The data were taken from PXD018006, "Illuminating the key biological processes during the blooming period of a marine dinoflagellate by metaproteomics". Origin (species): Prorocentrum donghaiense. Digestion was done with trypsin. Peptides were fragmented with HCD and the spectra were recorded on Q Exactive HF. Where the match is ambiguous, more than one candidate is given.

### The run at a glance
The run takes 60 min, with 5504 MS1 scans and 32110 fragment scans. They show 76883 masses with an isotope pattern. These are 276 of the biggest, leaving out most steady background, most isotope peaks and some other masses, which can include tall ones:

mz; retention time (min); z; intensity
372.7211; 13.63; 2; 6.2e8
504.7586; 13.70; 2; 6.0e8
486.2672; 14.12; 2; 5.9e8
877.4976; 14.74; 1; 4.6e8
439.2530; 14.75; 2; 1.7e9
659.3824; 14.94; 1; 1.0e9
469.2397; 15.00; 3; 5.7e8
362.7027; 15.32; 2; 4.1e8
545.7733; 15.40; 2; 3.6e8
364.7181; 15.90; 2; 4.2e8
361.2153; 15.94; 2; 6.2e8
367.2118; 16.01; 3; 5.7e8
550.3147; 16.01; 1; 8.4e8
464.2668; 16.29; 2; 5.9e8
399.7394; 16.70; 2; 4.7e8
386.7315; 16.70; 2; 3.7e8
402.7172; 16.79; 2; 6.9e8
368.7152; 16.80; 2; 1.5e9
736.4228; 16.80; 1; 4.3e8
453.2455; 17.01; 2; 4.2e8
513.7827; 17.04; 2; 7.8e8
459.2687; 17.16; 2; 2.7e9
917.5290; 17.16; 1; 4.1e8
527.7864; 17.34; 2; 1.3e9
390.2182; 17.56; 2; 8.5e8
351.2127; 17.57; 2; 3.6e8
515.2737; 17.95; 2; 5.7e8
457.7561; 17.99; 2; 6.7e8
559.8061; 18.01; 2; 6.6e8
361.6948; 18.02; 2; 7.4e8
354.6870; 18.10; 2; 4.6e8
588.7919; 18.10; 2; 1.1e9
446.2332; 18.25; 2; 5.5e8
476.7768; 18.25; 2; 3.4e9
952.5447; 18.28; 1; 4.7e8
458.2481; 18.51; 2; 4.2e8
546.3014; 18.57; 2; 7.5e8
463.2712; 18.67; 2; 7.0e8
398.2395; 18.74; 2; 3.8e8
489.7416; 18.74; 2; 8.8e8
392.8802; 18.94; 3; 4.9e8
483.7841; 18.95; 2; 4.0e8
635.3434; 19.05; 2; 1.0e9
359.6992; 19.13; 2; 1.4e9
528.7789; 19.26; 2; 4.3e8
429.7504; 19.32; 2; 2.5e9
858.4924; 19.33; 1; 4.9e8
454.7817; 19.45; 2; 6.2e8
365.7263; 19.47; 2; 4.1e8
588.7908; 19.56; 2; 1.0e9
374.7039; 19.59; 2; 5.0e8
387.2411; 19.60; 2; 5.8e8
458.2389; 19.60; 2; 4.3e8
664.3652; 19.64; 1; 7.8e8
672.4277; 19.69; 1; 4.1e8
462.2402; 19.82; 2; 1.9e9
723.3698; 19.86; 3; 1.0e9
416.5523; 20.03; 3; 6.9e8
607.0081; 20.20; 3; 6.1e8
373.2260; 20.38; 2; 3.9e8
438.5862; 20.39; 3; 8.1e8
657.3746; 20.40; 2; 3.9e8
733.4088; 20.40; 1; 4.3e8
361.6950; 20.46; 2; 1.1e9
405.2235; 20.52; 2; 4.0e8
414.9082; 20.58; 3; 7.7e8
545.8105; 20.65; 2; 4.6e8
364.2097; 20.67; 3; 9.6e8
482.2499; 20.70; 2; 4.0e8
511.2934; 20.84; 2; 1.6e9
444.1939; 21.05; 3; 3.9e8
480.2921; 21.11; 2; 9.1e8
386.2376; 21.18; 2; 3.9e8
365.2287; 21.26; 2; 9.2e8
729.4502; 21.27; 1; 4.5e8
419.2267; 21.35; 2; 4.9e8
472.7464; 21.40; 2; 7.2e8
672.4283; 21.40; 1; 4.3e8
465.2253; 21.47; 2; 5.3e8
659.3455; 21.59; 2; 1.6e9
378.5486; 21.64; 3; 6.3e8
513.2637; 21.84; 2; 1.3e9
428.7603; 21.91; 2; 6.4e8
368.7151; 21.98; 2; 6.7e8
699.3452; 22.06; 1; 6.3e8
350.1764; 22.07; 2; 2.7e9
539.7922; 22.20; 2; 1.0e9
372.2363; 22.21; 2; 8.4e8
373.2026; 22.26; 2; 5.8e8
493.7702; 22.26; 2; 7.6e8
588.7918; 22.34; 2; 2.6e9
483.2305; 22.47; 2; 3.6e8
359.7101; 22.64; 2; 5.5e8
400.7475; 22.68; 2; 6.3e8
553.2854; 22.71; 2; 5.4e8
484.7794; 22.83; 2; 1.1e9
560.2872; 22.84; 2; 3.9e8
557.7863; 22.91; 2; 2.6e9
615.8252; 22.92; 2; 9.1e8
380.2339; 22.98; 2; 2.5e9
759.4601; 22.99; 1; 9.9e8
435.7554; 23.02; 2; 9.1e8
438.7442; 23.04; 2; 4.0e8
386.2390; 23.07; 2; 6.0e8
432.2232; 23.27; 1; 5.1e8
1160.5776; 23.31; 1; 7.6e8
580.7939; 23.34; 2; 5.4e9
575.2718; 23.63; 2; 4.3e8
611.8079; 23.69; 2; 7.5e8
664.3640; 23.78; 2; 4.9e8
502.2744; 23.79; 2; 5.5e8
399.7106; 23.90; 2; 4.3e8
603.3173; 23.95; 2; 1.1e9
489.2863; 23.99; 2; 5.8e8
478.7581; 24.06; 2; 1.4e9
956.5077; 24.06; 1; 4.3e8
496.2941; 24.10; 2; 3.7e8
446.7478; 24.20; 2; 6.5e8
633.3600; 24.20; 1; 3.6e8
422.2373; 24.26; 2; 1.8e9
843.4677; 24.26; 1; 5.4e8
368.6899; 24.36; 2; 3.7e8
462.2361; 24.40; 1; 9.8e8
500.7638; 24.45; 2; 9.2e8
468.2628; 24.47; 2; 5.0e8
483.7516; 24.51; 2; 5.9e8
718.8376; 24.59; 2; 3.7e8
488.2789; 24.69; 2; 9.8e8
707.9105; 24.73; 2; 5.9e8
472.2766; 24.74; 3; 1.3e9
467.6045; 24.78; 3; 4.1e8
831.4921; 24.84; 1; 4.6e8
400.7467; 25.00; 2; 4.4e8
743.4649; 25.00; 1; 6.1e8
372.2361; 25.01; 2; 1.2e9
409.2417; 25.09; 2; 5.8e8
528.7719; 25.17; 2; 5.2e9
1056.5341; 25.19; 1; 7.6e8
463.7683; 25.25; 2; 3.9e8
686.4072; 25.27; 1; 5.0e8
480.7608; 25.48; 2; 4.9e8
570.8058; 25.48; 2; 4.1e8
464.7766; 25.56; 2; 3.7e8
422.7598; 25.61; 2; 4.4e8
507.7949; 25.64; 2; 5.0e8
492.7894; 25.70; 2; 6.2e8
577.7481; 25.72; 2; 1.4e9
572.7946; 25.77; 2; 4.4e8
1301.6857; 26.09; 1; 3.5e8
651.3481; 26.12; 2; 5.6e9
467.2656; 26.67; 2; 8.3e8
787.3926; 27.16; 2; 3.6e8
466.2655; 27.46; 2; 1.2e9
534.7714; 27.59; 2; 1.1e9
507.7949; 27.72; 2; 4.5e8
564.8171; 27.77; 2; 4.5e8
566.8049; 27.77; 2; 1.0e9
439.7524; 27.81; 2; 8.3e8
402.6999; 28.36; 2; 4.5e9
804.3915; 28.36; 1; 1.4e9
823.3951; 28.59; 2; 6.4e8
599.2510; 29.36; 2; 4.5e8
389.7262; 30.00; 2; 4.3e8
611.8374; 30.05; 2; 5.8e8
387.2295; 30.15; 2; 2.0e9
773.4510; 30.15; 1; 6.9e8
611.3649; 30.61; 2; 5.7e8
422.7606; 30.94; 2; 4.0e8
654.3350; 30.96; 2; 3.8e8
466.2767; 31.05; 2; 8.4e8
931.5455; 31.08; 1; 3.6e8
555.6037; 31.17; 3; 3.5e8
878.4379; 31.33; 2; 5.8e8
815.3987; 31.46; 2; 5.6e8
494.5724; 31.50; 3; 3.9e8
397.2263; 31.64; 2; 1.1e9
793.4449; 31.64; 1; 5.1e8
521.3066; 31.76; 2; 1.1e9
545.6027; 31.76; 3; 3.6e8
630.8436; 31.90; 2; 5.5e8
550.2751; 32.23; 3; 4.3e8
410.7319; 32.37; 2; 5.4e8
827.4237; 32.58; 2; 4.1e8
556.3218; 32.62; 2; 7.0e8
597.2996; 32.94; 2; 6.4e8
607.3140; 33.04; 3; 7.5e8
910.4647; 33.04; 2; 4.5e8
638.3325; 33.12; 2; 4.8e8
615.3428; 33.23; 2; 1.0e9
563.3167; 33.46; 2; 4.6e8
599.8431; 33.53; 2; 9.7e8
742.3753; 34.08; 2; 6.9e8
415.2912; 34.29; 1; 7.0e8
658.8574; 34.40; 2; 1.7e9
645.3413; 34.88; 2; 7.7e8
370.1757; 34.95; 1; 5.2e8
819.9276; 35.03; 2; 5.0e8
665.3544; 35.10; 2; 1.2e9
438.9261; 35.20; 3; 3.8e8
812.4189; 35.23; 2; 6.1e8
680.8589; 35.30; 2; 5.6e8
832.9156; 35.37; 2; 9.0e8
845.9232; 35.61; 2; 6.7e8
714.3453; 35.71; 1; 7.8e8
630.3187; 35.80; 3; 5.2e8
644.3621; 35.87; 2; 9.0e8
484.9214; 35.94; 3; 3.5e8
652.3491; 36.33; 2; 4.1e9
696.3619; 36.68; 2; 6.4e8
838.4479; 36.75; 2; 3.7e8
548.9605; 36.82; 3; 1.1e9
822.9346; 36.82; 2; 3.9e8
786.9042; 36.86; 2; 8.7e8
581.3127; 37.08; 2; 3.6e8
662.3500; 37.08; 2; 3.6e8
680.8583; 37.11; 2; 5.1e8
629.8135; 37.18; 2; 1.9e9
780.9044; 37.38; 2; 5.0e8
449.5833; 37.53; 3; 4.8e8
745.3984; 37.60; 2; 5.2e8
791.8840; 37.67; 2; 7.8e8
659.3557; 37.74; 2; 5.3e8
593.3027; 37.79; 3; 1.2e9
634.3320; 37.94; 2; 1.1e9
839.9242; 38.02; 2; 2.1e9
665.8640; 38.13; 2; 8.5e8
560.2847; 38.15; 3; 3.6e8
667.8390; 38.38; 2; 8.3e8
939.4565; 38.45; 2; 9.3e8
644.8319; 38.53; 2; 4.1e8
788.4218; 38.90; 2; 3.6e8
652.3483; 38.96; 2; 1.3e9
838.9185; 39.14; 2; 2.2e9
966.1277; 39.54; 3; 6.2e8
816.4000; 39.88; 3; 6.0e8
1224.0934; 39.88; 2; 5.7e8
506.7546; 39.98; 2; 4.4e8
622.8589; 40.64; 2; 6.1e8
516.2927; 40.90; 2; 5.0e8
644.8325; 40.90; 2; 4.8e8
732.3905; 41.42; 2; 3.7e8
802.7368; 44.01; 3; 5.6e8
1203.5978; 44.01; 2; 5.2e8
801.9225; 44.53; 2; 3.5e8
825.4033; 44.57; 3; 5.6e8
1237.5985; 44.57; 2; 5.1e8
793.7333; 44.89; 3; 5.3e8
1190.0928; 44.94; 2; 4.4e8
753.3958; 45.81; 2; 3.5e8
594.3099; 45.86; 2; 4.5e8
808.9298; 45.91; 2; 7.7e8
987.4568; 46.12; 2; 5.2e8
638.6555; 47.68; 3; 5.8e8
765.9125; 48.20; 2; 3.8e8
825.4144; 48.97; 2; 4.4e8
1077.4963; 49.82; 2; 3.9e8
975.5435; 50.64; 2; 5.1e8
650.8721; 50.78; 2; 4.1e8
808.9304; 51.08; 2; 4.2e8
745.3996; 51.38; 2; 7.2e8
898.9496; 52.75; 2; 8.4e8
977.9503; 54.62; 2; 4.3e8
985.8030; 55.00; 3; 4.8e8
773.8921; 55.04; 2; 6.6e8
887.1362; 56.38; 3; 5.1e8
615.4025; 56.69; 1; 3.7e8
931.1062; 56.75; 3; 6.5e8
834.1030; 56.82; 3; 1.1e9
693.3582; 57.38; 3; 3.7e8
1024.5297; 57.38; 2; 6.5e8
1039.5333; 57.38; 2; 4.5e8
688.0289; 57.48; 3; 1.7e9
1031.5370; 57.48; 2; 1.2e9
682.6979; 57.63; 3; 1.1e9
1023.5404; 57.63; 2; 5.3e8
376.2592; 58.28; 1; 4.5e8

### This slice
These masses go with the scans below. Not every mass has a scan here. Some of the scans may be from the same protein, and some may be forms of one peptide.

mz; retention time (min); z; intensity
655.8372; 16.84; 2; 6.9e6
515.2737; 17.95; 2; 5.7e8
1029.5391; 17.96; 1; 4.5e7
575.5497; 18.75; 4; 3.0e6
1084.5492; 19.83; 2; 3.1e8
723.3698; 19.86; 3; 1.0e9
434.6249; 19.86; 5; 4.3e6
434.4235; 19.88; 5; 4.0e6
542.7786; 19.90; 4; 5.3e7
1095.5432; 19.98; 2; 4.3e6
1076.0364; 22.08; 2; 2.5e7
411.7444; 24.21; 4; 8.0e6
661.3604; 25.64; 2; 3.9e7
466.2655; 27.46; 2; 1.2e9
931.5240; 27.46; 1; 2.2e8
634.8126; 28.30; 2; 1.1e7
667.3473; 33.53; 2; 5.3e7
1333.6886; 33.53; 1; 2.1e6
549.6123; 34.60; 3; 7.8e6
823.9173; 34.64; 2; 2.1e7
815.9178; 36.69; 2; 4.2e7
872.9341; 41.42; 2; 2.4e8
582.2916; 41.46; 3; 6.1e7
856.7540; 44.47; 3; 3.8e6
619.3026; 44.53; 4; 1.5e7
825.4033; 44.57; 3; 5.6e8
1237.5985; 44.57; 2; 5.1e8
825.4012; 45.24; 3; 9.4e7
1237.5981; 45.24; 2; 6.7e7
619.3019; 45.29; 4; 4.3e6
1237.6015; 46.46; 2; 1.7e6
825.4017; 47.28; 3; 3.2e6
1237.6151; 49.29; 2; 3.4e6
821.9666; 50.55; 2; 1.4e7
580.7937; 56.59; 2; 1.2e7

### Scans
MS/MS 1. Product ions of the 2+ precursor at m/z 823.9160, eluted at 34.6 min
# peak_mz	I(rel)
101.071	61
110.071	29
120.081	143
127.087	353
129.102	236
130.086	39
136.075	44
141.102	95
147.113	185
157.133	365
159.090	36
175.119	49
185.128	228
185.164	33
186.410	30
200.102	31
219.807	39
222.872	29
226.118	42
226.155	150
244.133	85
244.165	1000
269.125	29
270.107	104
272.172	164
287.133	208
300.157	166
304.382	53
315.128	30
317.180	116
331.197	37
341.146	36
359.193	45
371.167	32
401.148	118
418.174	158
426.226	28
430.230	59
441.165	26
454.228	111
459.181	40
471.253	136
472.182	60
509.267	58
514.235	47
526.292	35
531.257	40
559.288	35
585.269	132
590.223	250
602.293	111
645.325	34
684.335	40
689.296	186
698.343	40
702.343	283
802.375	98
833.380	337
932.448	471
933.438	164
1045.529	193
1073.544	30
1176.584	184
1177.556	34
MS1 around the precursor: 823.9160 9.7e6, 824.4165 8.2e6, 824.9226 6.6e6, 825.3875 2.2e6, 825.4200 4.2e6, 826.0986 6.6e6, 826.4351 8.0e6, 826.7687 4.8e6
Proposed sequence: AIDK[+43.0058]MIVM[+15.9949]GAQADPK (prob. 90%)
Matched peaks:
147.11 y1
244.17 y2
359.19 y3
430.23 y4
833.38 y8
932.45 y9
1045.53 y10
1176.58 y11
185.13 b2
300.16 b3
471.25 b4
602.29 b5
702.34 b13^2
129.10 y1-18
130.09 y1-17
226.16 y2-18
454.23 b4-17
585.27 b5-17
698.34 b6-17
157.13 a2
200.10 internal-AQ
287.13 internal-DK[+43.0058]
315.13 internal-QAD
418.17 internal-DK[+43.0058]M
531.26 internal-IDK[+43.0058]M
101.07 immonium Q

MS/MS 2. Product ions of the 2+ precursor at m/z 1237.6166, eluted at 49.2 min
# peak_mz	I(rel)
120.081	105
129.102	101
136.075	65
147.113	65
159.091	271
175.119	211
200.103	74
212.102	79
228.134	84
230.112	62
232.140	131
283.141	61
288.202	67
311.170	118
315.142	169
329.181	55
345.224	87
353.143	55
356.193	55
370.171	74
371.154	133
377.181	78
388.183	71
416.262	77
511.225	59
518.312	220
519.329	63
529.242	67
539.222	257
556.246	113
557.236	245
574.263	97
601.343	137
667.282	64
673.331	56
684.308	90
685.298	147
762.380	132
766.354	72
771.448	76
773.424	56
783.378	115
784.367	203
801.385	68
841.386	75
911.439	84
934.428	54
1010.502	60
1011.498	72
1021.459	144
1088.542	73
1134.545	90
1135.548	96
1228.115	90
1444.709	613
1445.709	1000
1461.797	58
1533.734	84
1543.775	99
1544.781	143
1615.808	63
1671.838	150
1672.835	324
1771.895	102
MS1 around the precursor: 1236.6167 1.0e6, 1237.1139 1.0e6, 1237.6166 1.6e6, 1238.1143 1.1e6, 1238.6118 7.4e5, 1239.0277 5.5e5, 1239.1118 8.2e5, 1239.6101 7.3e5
Proposed sequence: AIGSASGANGVTSQADWEAVNAALGR selected as M+1 (prob. 75%); or AIGSASGAN[+0.9840]GVTSQADWEAVNAALGR (prob. 15%)
A deamidated peptide is hard to tell from a heavier isotope of the unmodified one.
Matched peaks (best match):
175.12 y1
232.14 y2
345.22 y3
416.26 y4
601.34 y6
771.45 y8
329.18 b4
311.17 b4-18
159.09 immonium W

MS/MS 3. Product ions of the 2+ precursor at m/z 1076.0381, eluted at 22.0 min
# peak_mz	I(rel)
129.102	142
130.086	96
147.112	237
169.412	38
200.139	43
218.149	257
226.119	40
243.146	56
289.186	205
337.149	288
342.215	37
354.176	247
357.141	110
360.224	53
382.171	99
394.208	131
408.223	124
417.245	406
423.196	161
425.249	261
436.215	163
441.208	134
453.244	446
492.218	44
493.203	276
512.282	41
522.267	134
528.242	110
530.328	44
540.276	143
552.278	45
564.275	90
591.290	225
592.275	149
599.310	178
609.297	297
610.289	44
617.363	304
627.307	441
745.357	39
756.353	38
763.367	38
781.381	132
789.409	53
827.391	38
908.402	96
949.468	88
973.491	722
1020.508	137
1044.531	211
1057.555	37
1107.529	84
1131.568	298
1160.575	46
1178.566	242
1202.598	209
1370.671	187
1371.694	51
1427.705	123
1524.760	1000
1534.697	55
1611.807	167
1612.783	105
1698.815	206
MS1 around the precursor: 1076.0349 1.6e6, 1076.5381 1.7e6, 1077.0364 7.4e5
Proposed sequence: KNQ[-17.0265]VSSPGPAASAPSGDSIGAAAK (prob. 65%); or KN[-17.0265]QVSSPGPAASAPSGDSIGAAAK (prob. 5%); or anything else (prob. 30%)
Too few site-determining ions to place the modification firmly.
Matched peaks (best match):
147.11 y1
218.15 y2
289.19 y3
360.22 y4
417.25 y5
530.33 y6
617.36 y7
789.41 y9
973.49 y11
1044.53 y12
1131.57 y13
1202.60 y14
1427.71 y17
1524.76 y18
1611.81 y19
1698.82 y20
243.15 b2
354.18 b3
453.24 b4
540.28 b5
627.31 b6
781.38 b8
949.47 b10
1020.51 b11
1107.53 b12
1178.57 b13
1534.70 b17
129.10 y1-18
130.09 y1-17
200.14 y2-18
342.22 y4-18
226.12 b2-17
337.15 b3-17
436.22 b4-17
522.27 b5-18
609.30 b6-18
763.37 b8-18
1160.58 b13-18
425.25 a4
512.28 a5
599.31 a6
357.14 internal-PSGD
394.21 internal-PGPAA

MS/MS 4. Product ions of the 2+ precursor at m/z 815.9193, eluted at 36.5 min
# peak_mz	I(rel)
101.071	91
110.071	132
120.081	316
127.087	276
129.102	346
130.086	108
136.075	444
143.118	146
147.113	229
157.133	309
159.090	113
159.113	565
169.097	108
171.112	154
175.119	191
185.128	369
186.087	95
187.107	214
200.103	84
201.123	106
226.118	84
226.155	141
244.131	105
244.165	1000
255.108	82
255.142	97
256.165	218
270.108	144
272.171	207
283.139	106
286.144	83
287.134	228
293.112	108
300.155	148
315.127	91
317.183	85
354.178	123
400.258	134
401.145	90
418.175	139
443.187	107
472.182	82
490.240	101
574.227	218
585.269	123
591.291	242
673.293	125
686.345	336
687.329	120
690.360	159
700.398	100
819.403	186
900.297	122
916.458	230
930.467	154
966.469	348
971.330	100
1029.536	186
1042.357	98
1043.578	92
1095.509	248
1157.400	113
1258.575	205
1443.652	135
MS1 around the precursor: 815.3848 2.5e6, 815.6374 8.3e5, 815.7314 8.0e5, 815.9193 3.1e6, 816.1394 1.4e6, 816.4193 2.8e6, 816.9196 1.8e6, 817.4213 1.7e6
Proposed sequence: no confident match

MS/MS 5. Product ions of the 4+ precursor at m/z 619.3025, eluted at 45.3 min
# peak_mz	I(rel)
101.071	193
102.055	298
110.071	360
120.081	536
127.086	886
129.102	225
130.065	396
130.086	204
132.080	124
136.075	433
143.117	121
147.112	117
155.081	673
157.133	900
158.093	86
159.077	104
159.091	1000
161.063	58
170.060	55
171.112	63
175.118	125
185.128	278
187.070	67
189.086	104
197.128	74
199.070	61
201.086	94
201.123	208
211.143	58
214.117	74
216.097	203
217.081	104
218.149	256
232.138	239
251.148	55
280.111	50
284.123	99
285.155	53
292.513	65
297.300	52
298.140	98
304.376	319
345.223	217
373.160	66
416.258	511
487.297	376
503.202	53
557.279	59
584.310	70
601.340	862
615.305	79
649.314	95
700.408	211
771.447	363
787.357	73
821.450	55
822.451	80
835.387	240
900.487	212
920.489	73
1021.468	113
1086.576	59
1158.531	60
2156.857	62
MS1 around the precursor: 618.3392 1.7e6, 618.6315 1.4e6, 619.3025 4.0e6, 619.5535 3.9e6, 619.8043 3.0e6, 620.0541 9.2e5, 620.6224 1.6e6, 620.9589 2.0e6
Proposed sequence: AIGSASGAN[+0.9840]GVTSQADWEAVNAALGR (prob. 90%)
Matched peaks:
175.12 y1
232.14 y2
345.22 y3
416.26 y4
487.30 y5
601.34 y6
700.41 y7
771.45 y8
900.49 y9
1086.58 y10
185.13 b2
615.31 b8
787.36 b10
158.09 y1-17
584.31 y6-17
157.13 a2
143.12 internal-IG-28
159.08 internal-SA
171.11 internal-IG
187.07 internal-AN[+0.9840]
189.09 internal-TS
201.09 internal-EA
201.12 internal-VT
214.12 internal-VN
216.10 internal-SQ
285.16 internal-AVN
101.07 immonium Q
102.06 immonium E
159.09 immonium W

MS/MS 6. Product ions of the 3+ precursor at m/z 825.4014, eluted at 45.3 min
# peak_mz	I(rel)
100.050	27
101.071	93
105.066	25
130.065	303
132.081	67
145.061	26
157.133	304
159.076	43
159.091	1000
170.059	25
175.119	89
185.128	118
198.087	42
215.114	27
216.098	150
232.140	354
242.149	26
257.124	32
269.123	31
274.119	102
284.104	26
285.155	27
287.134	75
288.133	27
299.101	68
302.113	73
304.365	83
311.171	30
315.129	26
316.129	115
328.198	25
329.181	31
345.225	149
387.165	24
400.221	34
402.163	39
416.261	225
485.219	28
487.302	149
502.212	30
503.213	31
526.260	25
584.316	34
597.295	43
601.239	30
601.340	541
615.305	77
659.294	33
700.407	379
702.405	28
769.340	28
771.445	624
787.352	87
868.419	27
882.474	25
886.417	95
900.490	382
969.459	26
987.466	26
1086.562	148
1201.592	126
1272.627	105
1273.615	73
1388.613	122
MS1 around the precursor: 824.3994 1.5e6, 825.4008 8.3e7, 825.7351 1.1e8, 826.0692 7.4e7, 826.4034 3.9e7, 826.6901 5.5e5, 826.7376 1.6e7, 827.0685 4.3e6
Same neutral mass as scan 5, at another charge and at about the same time. Recurring here: scan 5's y3, y4, y5, y6, y7, y8, y9 and y10.
Proposed sequence: AIGSASGAN[+0.9840]GVTSQADWEAVNAALGR (prob. 95%)
Matched peaks:
175.12 y1
232.14 y2
345.23 y3
416.26 y4
487.30 y5
601.34 y6
700.41 y7
771.45 y8
900.49 y9
1086.56 y10
1201.59 y11
1272.63 y12
185.13 b2
242.15 b3
329.18 b4
400.22 b5
615.31 b8
787.35 b10
886.42 b11
987.47 b12
1273.62 b15
1388.61 b16
215.11 y2-17
328.20 y3-17
584.32 y6-17
882.47 y9-18
311.17 b4-18
526.26 b7-18
597.30 b8-18
769.34 b10-18
868.42 b11-18
969.46 b12-18
157.13 a2
145.06 internal-GS
159.08 internal-SA
198.09 internal-SQ-18
216.10 internal-SQ
257.12 internal-NAA
269.12 internal-SQA-18
274.12 internal-DW-28
285.16 internal-AVN
287.13 internal-SQA
288.13 internal-WE-28
302.11 internal-DW
315.13 internal-QAD
316.13 internal-WE
387.17 internal-WEA
402.16 internal-SQAD
101.07 immonium Q
159.09 immonium W

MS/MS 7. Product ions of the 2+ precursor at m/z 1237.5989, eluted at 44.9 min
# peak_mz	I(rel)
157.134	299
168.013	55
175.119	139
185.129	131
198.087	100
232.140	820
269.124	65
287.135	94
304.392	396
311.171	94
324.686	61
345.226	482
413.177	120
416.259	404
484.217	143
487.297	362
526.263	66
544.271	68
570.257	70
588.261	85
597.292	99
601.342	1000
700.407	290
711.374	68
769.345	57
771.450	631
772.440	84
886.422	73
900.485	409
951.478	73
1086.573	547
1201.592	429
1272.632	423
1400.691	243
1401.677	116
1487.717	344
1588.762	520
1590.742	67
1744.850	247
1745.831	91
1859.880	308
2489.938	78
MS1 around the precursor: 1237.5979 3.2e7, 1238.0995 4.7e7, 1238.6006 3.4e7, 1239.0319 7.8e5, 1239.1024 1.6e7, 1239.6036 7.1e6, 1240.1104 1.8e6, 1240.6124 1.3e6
Same neutral mass as scan 6, in a different charge state and at about the same time. Shared peaks include that scan's y5, y6, y7, y8, y9, y10, y11 and y12.
Proposed sequence: AIGSASGAN[+0.9840]GVTSQADWEAVNAALGR (prob. 90%)
Matched peaks:
175.12 y1
232.14 y2
345.23 y3
416.26 y4
487.30 y5
601.34 y6
700.41 y7
771.45 y8
900.49 y9
1086.57 y10
1201.59 y11
1272.63 y12
1400.69 y13
1487.72 y14
1588.76 y15
1744.85 y17
1859.88 y18
185.13 b2
544.27 b7
886.42 b11
311.17 b4-18
526.26 b7-18
597.29 b8-18
769.35 b10-18
157.13 a2
269.12 internal-SQA-18
287.14 internal-SQA

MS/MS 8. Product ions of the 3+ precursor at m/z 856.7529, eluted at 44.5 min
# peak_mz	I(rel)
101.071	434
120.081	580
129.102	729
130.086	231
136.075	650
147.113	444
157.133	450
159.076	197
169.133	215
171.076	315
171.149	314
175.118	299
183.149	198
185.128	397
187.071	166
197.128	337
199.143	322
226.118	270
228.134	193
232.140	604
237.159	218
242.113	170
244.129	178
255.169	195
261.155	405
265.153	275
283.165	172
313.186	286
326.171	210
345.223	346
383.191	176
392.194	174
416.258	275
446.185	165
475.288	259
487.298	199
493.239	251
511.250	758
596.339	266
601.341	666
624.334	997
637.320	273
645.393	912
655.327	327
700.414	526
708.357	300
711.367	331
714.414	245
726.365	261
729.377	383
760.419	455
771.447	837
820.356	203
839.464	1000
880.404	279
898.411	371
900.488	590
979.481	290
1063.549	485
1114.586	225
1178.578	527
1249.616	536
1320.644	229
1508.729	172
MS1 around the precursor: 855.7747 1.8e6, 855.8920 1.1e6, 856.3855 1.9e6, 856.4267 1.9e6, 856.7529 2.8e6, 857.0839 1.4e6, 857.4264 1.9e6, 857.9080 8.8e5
Proposed sequence: EAIGSASTSRVTSAADYEAVNAALGR selected as M+1 (prob. 90%)
Matched peaks:
175.12 y1
232.14 y2
345.22 y3
416.26 y4
487.30 y5
601.34 y6
700.41 y7
771.45 y8
900.49 y9
1063.55 y10
1178.58 y11
1249.62 y12
1320.64 y13
1508.73 y15
511.25 b6-18
313.19 internal-AALG
136.08 immonium Y

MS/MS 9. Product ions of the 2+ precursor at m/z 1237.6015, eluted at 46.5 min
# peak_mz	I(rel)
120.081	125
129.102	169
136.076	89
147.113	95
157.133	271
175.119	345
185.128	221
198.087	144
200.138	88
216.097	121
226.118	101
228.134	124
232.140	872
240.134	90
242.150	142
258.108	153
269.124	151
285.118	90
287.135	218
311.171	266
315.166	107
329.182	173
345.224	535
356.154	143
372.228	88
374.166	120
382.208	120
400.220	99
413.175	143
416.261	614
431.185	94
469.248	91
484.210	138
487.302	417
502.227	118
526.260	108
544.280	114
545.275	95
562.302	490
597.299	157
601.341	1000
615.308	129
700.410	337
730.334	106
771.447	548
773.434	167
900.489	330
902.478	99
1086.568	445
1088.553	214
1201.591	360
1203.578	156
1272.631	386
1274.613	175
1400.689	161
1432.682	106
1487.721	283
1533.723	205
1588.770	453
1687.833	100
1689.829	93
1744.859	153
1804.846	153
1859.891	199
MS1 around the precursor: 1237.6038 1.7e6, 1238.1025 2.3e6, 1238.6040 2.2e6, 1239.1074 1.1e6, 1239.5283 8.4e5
Same precursor as scan 7, but 2 min later. Shared peaks include scan 7's y10, y11, y12, y13, y14, y15, y17 and y18.
Proposed sequence: AIGSASGAN[+0.9840]GVTSQADWEAVNAALGR (prob. 99%)
Matched peaks:
175.12 y1
232.14 y2
345.22 y3
416.26 y4
487.30 y5
601.34 y6
700.41 y7
771.45 y8
900.49 y9
1086.57 y10
1201.59 y11
1272.63 y12
1400.69 y13
1487.72 y14
1588.77 y15
1687.83 y16
1744.86 y17
1859.89 y18
185.13 b2
242.15 b3
329.18 b4
400.22 b5
615.31 b8
730.33 b9
311.17 b4-18
382.21 b5-18
526.26 b7-18
597.30 b8-18
157.13 a2
198.09 internal-SQ-18
216.10 internal-SQ
269.12 internal-SQA-18
287.14 internal-SQA

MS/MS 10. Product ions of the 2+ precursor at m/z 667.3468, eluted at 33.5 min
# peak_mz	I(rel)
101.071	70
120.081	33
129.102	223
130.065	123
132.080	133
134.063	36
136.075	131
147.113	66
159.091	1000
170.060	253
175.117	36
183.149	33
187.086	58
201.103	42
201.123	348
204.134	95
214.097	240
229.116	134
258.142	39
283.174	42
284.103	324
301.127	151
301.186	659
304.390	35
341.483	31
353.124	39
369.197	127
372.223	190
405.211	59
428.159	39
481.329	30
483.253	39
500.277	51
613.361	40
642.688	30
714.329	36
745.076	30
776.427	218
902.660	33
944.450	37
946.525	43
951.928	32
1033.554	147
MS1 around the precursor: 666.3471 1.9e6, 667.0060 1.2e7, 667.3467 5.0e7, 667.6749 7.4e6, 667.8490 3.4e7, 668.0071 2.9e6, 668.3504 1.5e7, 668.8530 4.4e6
Proposed sequence: WNSGIYLQAPGK (prob. 99%)
Matched peaks:
147.11 y1
204.13 y2
301.19 y3
372.22 y4
500.28 y5
613.36 y6
776.43 y7
946.53 y9
1033.55 y10
301.13 b2
129.10 y1-18
283.17 y3-18
483.25 y5-17
284.10 b2-17
428.16 b4-17
944.45 b8-18
258.14 internal-SGI
405.21 internal-YLQ
101.07 immonium Q
136.08 immonium Y
159.09 immonium W

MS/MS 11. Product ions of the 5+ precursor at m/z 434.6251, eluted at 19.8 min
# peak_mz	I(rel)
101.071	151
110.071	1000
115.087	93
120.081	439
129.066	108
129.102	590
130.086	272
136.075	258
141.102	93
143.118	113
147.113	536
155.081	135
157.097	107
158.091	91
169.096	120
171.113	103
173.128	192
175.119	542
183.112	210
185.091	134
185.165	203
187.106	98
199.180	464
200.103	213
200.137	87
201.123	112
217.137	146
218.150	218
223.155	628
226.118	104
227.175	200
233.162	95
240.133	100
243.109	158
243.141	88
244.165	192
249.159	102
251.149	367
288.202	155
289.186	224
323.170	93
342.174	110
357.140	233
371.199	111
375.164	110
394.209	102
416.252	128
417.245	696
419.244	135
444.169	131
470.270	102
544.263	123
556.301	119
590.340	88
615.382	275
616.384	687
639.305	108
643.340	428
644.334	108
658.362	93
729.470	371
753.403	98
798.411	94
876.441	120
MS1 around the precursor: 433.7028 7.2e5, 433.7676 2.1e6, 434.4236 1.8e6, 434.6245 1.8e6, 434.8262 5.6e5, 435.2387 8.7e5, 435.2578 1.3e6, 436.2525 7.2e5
Proposed sequence: KNQVSSPGPAASAPSGDSIGAAAK selected as M+1 (prob. 90%)
Matched peaks:
147.11 y1
218.15 y2
289.19 y3
417.25 y5
876.44 y10
243.14 b2
371.20 b3
470.27 b4
644.33 b6
798.41 b8
129.10 y1-18
130.09 y1-17
200.14 y2-18
201.12 y2-17
226.12 b2-17
200.10 internal-GAA
240.13 internal-PAA
323.17 internal-PGPA
342.17 internal-NQV
357.14 internal-PSGD
394.21 internal-PGPAA
444.17 internal-PSGDS
101.07 immonium Q

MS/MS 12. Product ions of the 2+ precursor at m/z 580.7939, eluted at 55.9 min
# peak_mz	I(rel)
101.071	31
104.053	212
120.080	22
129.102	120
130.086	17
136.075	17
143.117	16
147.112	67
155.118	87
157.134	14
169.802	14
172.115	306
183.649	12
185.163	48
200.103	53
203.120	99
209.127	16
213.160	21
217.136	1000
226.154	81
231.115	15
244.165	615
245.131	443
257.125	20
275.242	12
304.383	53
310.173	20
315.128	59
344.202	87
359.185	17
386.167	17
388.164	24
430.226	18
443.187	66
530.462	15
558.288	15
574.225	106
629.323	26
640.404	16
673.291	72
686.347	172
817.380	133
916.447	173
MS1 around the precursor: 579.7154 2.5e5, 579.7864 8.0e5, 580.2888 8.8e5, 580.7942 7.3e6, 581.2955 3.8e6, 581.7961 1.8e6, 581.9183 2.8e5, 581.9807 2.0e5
Compared with scan 1, the neutral mass is about 486.24 Da lighter. Recurring here: scan 1's y1, y2 and y4.
Proposed sequence: MIVMGAQADPK (prob. 99%)
Matched peaks:
147.11 y1
244.17 y2
430.23 y4
558.29 y5
629.32 y6
686.35 y7
817.38 y8
916.45 y9
245.13 b2
344.20 b3
129.10 y1-18
130.09 y1-17
226.15 y2-18
217.14 a2
185.16 internal-IV-28
200.10 internal-AQ
203.12 internal-VM-28
213.16 internal-IV
231.12 internal-VM
257.13 internal-GAQ
315.13 internal-QAD
386.17 internal-AQAD
388.16 internal-MGAQ
101.07 immonium Q
104.05 immonium M

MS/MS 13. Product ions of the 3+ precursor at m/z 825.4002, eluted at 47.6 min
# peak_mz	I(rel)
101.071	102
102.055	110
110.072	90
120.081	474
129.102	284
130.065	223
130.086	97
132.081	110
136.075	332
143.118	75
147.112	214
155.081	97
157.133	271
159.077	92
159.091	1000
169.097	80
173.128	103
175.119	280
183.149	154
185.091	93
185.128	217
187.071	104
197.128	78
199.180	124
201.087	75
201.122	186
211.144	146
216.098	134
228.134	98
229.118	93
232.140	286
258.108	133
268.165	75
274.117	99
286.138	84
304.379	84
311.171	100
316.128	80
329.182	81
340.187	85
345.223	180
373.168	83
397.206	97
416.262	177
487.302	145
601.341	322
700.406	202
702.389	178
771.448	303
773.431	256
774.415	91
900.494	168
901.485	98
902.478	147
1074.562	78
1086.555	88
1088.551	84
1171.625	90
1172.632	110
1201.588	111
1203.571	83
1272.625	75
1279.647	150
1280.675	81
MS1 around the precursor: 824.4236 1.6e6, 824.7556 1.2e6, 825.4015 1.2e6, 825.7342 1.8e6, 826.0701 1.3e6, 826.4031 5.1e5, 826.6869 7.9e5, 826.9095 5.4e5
The same neutral mass as scan 5, in a different charge state, but 2 min later. Shared peaks include that scan's y3, y4, y5, y6, y7, y8, y9 and y10.
Proposed sequence: AIGSASGAN[+0.9840]GVTSQADWEAVNAALGR (prob. 85%); or anything else (prob. 15%)
Matched peaks:
175.12 y1
232.14 y2
345.22 y3
416.26 y4
487.30 y5
601.34 y6
700.41 y7
771.45 y8
900.49 y9
1086.56 y10
1201.59 y11
1272.63 y12
185.13 b2
329.18 b4
311.17 b4-18
157.13 a2
216.10 internal-GSA
373.17 internal-N[+0.9840]GVT
101.07 immonium Q
102.06 immonium E
159.09 immonium W

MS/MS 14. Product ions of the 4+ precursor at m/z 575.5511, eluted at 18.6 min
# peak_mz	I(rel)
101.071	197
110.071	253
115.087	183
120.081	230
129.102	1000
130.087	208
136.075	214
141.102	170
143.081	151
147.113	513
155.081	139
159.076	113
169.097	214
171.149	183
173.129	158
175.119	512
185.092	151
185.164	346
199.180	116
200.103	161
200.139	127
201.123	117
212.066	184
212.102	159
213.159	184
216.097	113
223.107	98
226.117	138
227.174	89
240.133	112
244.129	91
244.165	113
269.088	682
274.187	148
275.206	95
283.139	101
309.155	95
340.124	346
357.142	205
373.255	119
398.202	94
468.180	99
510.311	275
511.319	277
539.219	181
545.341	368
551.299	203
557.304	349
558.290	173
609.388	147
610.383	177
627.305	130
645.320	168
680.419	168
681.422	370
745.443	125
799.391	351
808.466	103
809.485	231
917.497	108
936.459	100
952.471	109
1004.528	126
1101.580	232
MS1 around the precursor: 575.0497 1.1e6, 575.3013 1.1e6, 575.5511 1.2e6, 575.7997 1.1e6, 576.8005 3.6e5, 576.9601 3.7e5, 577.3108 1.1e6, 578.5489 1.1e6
Proposed sequence: KN[+0.9840]QVSSPGPAASAPSGDSIGAAAKK selected as M+2 (prob. 80%); or KNQ[+0.9840]VSSPGPAASAPSGDSIGAAAKK selected as M+2 (prob. 10%)
Matched peaks (best match):
147.11 y1
275.21 y2
545.34 y6
745.44 y8
917.50 y10
1004.53 y11
1101.58 y12
551.30 y12^2
244.13 b2
558.29 b5
645.32 b6
799.39 b8
129.10 y1-18
130.09 y1-17
226.12 b2-18
627.31 b6-18
200.10 internal-GAA
240.13 internal-PAA
357.14 internal-PSGD
398.20 internal-PAASA
101.07 immonium Q

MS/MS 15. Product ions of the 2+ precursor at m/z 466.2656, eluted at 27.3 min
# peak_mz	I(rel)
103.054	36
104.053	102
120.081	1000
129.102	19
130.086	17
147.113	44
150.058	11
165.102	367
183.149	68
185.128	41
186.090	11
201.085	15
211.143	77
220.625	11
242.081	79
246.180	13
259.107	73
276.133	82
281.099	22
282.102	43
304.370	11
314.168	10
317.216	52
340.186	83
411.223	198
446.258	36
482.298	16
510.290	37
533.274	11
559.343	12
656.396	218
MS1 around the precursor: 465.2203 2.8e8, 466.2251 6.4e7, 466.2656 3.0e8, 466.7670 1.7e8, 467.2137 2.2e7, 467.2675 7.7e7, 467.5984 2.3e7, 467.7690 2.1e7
Proposed sequence: FQPLEAVK (prob. 99%)
Matched peaks:
147.11 y1
246.18 y2
317.22 y3
446.26 y4
559.34 y5
656.40 y6
276.13 b2
129.10 y1-18
130.09 y1-17
259.11 b2-17
183.15 internal-PL-28
201.09 internal-EA
211.14 internal-PL
314.17 internal-LEA
340.19 internal-PLE
411.22 internal-PLEA
510.29 internal-PLEAV
120.08 immonium F

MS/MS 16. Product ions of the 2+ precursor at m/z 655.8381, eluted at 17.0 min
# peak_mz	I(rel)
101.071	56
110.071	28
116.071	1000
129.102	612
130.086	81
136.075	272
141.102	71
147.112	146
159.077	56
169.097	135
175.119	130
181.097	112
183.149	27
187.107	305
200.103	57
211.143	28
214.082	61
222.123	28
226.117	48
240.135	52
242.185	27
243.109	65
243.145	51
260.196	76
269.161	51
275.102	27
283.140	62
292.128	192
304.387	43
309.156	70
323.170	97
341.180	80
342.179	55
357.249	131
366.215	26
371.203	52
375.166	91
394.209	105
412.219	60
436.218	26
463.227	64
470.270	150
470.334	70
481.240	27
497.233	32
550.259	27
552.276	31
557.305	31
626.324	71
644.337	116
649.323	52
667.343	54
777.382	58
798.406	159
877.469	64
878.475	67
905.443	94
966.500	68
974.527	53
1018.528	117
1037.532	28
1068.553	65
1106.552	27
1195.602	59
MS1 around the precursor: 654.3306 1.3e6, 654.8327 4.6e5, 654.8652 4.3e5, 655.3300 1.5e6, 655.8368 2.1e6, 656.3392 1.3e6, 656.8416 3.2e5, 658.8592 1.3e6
Proposed sequence: KNQVSSPGPAASAP (prob. 99%)
Matched peaks:
116.07 y1
187.11 y2
667.34 y8
243.15 b2
371.20 b3
470.27 b4
557.31 b5
644.34 b6
798.41 b8
966.50 b10
1037.53 b11
1195.60 b13
169.10 y2-18
552.28 y7-18
649.32 y8-18
226.12 b2-17
626.32 b6-18
1106.55 b12-18
240.14 internal-PAA
323.17 internal-PGPA
342.18 internal-NQV
394.21 internal-PGPAA
481.24 internal-PGPAAS
101.07 immonium Q

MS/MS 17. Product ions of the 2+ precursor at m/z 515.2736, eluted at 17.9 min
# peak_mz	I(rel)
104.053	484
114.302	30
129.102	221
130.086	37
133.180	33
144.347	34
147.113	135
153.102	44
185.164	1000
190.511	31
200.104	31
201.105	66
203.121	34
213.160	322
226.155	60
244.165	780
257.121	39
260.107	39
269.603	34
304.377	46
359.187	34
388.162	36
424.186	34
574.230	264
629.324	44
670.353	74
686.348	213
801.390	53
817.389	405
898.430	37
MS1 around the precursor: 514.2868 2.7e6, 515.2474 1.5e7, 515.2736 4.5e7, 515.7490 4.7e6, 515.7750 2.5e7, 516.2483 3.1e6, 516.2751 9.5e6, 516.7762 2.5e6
Relative to scan 12, this peptide measures about 131.04 Da lighter. Shared peaks include that scan's y1, y2, y6, y7 and y8. Moved by the same mass: that scan's b3 to 213.16 (b2 here).
Proposed sequence: IVMGAQADPK (prob. 99%)
Matched peaks:
147.11 y1
244.17 y2
359.19 y3
629.32 y6
686.35 y7
817.39 y8
213.16 b2
129.10 y1-18
130.09 y1-17
226.16 y2-18
898.43 y9-18
185.16 a2
200.10 internal-AQ
260.11 internal-MGA
388.16 internal-MGAQ
104.05 immonium M

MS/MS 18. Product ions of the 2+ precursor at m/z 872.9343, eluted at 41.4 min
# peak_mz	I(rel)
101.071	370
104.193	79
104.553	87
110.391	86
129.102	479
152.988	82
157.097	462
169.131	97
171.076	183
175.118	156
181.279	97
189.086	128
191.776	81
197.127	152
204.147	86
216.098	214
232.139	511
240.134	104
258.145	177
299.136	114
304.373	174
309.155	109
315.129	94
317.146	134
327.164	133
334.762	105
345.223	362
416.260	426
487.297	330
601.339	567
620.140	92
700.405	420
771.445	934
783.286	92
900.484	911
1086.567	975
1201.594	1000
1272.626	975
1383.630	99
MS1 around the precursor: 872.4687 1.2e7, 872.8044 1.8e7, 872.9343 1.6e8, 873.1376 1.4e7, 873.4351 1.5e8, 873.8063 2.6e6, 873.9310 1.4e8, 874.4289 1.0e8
Against scan 13, this peptide measures about 729.32 Da lighter. Shared peaks include scan 13's y5, y6, y7, y8, y9, y10, y11 and y12.
Proposed sequence: GVTSQADWEAVNAALGR (prob. 99%)
Matched peaks:
175.12 y1
232.14 y2
345.22 y3
416.26 y4
487.30 y5
601.34 y6
700.41 y7
771.45 y8
900.48 y9
1086.57 y10
1201.59 y11
1272.63 y12
157.10 b2
258.15 b3
240.13 b3-18
327.16 b4-18
129.10 a2
171.08 internal-TS-18
189.09 internal-TS
216.10 internal-SQ
299.14 internal-TSQ-18
315.13 internal-QAD
317.15 internal-TSQ
101.07 immonium Q

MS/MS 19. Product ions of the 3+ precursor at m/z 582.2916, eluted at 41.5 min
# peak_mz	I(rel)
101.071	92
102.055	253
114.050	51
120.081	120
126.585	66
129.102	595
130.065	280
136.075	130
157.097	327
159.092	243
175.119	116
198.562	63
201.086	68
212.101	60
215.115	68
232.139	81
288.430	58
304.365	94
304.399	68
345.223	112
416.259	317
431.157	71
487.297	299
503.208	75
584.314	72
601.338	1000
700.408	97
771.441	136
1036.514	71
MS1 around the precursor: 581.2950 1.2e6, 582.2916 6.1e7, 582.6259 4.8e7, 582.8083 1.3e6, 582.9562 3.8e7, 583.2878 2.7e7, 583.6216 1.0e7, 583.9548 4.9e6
The same neutral mass as scan 18, in a different charge state and at about the same time. The peaks in common include that scan's y1, y2, y3, y4, y5, y6, y7 and y8.
Proposed sequence: GVTSQADWEAVNAALGR (prob. 99%)
Matched peaks:
175.12 y1
232.14 y2
345.22 y3
416.26 y4
487.30 y5
601.34 y6
700.41 y7
771.44 y8
157.10 b2
215.12 y2-17
584.31 y6-17
129.10 a2
201.09 internal-EA
431.16 internal-DWE
101.07 immonium Q
102.06 immonium E
159.09 immonium W

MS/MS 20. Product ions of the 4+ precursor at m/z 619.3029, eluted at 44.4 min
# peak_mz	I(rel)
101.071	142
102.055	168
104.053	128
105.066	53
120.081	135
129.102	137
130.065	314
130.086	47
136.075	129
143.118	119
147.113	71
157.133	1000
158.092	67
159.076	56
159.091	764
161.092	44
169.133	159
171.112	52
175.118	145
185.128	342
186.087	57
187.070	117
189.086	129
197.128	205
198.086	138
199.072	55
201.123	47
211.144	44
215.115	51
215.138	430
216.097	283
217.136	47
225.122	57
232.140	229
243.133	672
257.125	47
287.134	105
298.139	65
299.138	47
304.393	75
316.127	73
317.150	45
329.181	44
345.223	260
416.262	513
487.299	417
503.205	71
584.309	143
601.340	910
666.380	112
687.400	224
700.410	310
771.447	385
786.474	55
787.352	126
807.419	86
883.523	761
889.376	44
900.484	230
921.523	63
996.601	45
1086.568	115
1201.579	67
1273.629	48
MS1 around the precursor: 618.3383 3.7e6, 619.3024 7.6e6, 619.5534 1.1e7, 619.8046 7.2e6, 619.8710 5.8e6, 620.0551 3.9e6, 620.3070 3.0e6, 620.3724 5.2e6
Same neutral mass as scan 6, in a different charge state. The peaks in common include that scan's y4, y5, y6, y7, y8, y9, y10 and y11.
Proposed sequence: AIGSASGAN[+0.9840]GVTSQADWEAVNAALGR (prob. 90%)
Matched peaks:
175.12 y1
232.14 y2
345.22 y3
416.26 y4
487.30 y5
601.34 y6
700.41 y7
771.45 y8
900.48 y9
1086.57 y10
1201.58 y11
185.13 b2
329.18 b4
787.35 b10
158.09 y1-17
215.12 y2-17
584.31 y6-17
157.13 a2
143.12 internal-IG-28
159.08 internal-SA
161.09 internal-TS-28
171.11 internal-IG
186.09 internal-NA
187.07 internal-AN[+0.9840]
189.09 internal-TS
198.09 internal-SQ-18
201.12 internal-VT
216.10 internal-SQ
257.13 internal-NAA
287.13 internal-SQA
316.13 internal-WE
101.07 immonium Q
102.06 immonium E
159.09 immonium W

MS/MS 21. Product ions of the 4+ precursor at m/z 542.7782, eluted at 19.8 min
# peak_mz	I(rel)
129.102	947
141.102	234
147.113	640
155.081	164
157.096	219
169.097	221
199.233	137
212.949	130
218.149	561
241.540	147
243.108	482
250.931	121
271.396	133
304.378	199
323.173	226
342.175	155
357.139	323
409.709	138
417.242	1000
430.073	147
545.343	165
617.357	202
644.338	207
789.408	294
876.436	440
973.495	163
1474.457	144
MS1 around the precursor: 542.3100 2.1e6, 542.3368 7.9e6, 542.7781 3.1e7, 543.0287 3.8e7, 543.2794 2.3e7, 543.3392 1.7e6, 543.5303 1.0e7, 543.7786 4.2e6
Proposed sequence: KNQVSSPGPAASAPSGDSIGAAAK (prob. 90%)
Matched peaks:
147.11 y1
218.15 y2
417.24 y5
617.36 y7
789.41 y9
876.44 y10
973.50 y11
644.34 b6
129.10 y1-18
141.10 internal-PA-28
155.08 internal-PG
169.10 internal-PA
243.11 internal-NQ
323.17 internal-PGPA
342.18 internal-NQV
357.14 internal-PSGD

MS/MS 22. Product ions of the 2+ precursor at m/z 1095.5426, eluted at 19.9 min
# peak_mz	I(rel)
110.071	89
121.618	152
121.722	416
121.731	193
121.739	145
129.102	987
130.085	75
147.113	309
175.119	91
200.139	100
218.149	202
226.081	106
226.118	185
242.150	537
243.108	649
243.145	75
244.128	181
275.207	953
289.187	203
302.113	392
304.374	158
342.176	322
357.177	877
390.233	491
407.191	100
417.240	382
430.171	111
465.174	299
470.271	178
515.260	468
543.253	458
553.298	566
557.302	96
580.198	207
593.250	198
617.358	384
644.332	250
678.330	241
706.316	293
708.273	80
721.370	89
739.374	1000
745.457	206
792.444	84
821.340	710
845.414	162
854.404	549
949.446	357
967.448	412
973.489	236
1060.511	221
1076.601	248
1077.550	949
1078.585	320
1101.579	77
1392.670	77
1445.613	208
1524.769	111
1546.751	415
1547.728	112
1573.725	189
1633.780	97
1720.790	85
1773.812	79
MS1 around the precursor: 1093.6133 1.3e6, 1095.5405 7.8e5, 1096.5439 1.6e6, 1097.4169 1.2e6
Proposed sequence: KNQVSSPGPAASAPSGDSIGAAAK with a sodium ion in place of a proton (+21.982 Da) (unlocalised) (prob. 40%); or anything else (prob. 60%)
Matched peaks:
147.11 y1
218.15 y2
289.19 y3
417.24 y5
617.36 y7
1392.67 y16
1546.75 y18
1633.78 y19
1720.79 y20
243.15 b2
470.27 b4
557.30 b5
644.33 b6
1573.73 b17
1773.81 b19
129.10 y1-18
130.09 y1-17
200.14 y2-18
226.12 b2-17

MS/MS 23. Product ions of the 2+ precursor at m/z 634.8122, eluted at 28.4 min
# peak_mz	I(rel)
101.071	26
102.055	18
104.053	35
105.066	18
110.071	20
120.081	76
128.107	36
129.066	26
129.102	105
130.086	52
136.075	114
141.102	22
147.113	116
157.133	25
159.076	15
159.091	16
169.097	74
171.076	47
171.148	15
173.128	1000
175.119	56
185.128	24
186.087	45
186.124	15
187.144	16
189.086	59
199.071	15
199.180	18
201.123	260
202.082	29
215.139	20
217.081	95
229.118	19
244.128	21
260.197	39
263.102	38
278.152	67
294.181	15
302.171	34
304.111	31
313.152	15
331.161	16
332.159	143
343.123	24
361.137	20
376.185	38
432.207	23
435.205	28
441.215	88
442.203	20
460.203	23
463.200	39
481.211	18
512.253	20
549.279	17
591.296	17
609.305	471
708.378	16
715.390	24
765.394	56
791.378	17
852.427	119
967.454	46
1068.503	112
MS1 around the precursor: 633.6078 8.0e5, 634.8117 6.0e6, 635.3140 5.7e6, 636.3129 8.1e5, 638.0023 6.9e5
Proposed sequence: SITDSGVPAYMK (prob. 99%)
Matched peaks:
147.11 y1
278.15 y2
441.22 y3
512.25 y4
609.31 y5
708.38 y6
765.39 y7
852.43 y8
967.45 y9
1068.50 y10
591.30 y11^2
201.12 b2
302.17 b3
129.10 y1-18
130.09 y1-17
173.13 a2
141.10 internal-PA-28
169.10 internal-PA
187.14 internal-IT-28
189.09 internal-TD-28
199.07 internal-TD-18
215.14 internal-IT
217.08 internal-TD
244.13 internal-SGV
304.11 internal-TDS
332.16 internal-PAY
361.14 internal-TDSG
463.20 internal-PAYM
104.05 immonium M
136.08 immonium Y

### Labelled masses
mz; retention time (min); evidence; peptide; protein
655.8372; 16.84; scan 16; KNQVSSPGPAASAP; PCP
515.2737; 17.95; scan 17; IVMGAQADPK; PCP
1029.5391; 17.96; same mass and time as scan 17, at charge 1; IVMGAQADPK; PCP
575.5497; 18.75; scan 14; KN[+0.9840]QVSSPGPAASAPSGDSIGAAAKK selected as M+2 (uncertain); PCP
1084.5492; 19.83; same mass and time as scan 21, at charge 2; KNQVSSPGPAASAPSGDSIGAAAK; PCP
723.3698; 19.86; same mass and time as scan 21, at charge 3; KNQVSSPGPAASAPSGDSIGAAAK; PCP
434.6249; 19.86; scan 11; KNQVSSPGPAASAPSGDSIGAAAK selected as M+1; PCP
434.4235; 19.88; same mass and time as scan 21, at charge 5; KNQVSSPGPAASAPSGDSIGAAAK; PCP
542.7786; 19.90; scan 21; KNQVSSPGPAASAPSGDSIGAAAK; PCP
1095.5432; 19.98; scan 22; KNQVSSPGPAASAPSGDSIGAAAK and a sodium ion in place of a proton (+21.982 Da), position not fixed by the fragments (only a guess); PCP, if the peptide is right
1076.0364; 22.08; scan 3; KNQ[-17.0265]VSSPGPAASAPSGDSIGAAAK (uncertain); PCP, if the peptide is right
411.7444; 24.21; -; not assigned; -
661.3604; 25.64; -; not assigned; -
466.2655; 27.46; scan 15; FQPLEAVK; PCP
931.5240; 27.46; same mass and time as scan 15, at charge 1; FQPLEAVK; PCP
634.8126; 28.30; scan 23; SITDSGVPAYMK; PCP
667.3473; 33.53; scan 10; WNSGIYLQAPGK; PCP
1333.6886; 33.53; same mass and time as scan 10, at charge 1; WNSGIYLQAPGK; PCP
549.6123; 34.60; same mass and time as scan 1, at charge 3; AIDK[+43.0058]MIVM[+15.9949]GAQADPK; PCP
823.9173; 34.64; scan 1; AIDK[+43.0058]MIVM[+15.9949]GAQADPK; PCP
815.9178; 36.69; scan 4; not assigned; -
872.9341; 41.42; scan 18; GVTSQADWEAVNAALGR; PCP
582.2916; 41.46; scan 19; GVTSQADWEAVNAALGR; PCP
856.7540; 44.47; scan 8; EAIGSASTSRVTSAADYEAVNAALGR selected as M+1; a variant or close relative of PCP
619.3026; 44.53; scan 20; AIGSASGAN[+0.9840]GVTSQADWEAVNAALGR; PCP
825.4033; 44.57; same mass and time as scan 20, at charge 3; AIGSASGAN[+0.9840]GVTSQADWEAVNAALGR; PCP
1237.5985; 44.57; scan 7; AIGSASGAN[+0.9840]GVTSQADWEAVNAALGR; PCP
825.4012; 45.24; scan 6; AIGSASGAN[+0.9840]GVTSQADWEAVNAALGR; PCP
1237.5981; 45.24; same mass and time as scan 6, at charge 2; AIGSASGAN[+0.9840]GVTSQADWEAVNAALGR; PCP
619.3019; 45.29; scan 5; AIGSASGAN[+0.9840]GVTSQADWEAVNAALGR; PCP
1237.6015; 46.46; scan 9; AIGSASGAN[+0.9840]GVTSQADWEAVNAALGR; PCP
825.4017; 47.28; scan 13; AIGSASGAN[+0.9840]GVTSQADWEAVNAALGR; PCP
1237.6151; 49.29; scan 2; AIGSASGANGVTSQADWEAVNAALGR selected as M+1 (uncertain); PCP
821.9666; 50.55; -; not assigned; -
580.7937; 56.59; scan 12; MIVMGAQADPK; PCP

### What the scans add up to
- Scans 1, 2, 5, 6, 7, 8, 9, 10, 11, 12, 13, 14, 15, 16, 17, 18, 19, 20, 21 and 23: 12 peptides of Peridinin-chlorophyll a-binding protein (PCP, A0A2U8YM09, Prorocentrum donghaiense) or of its close relatives. Scans 3 and 22 may belong here too.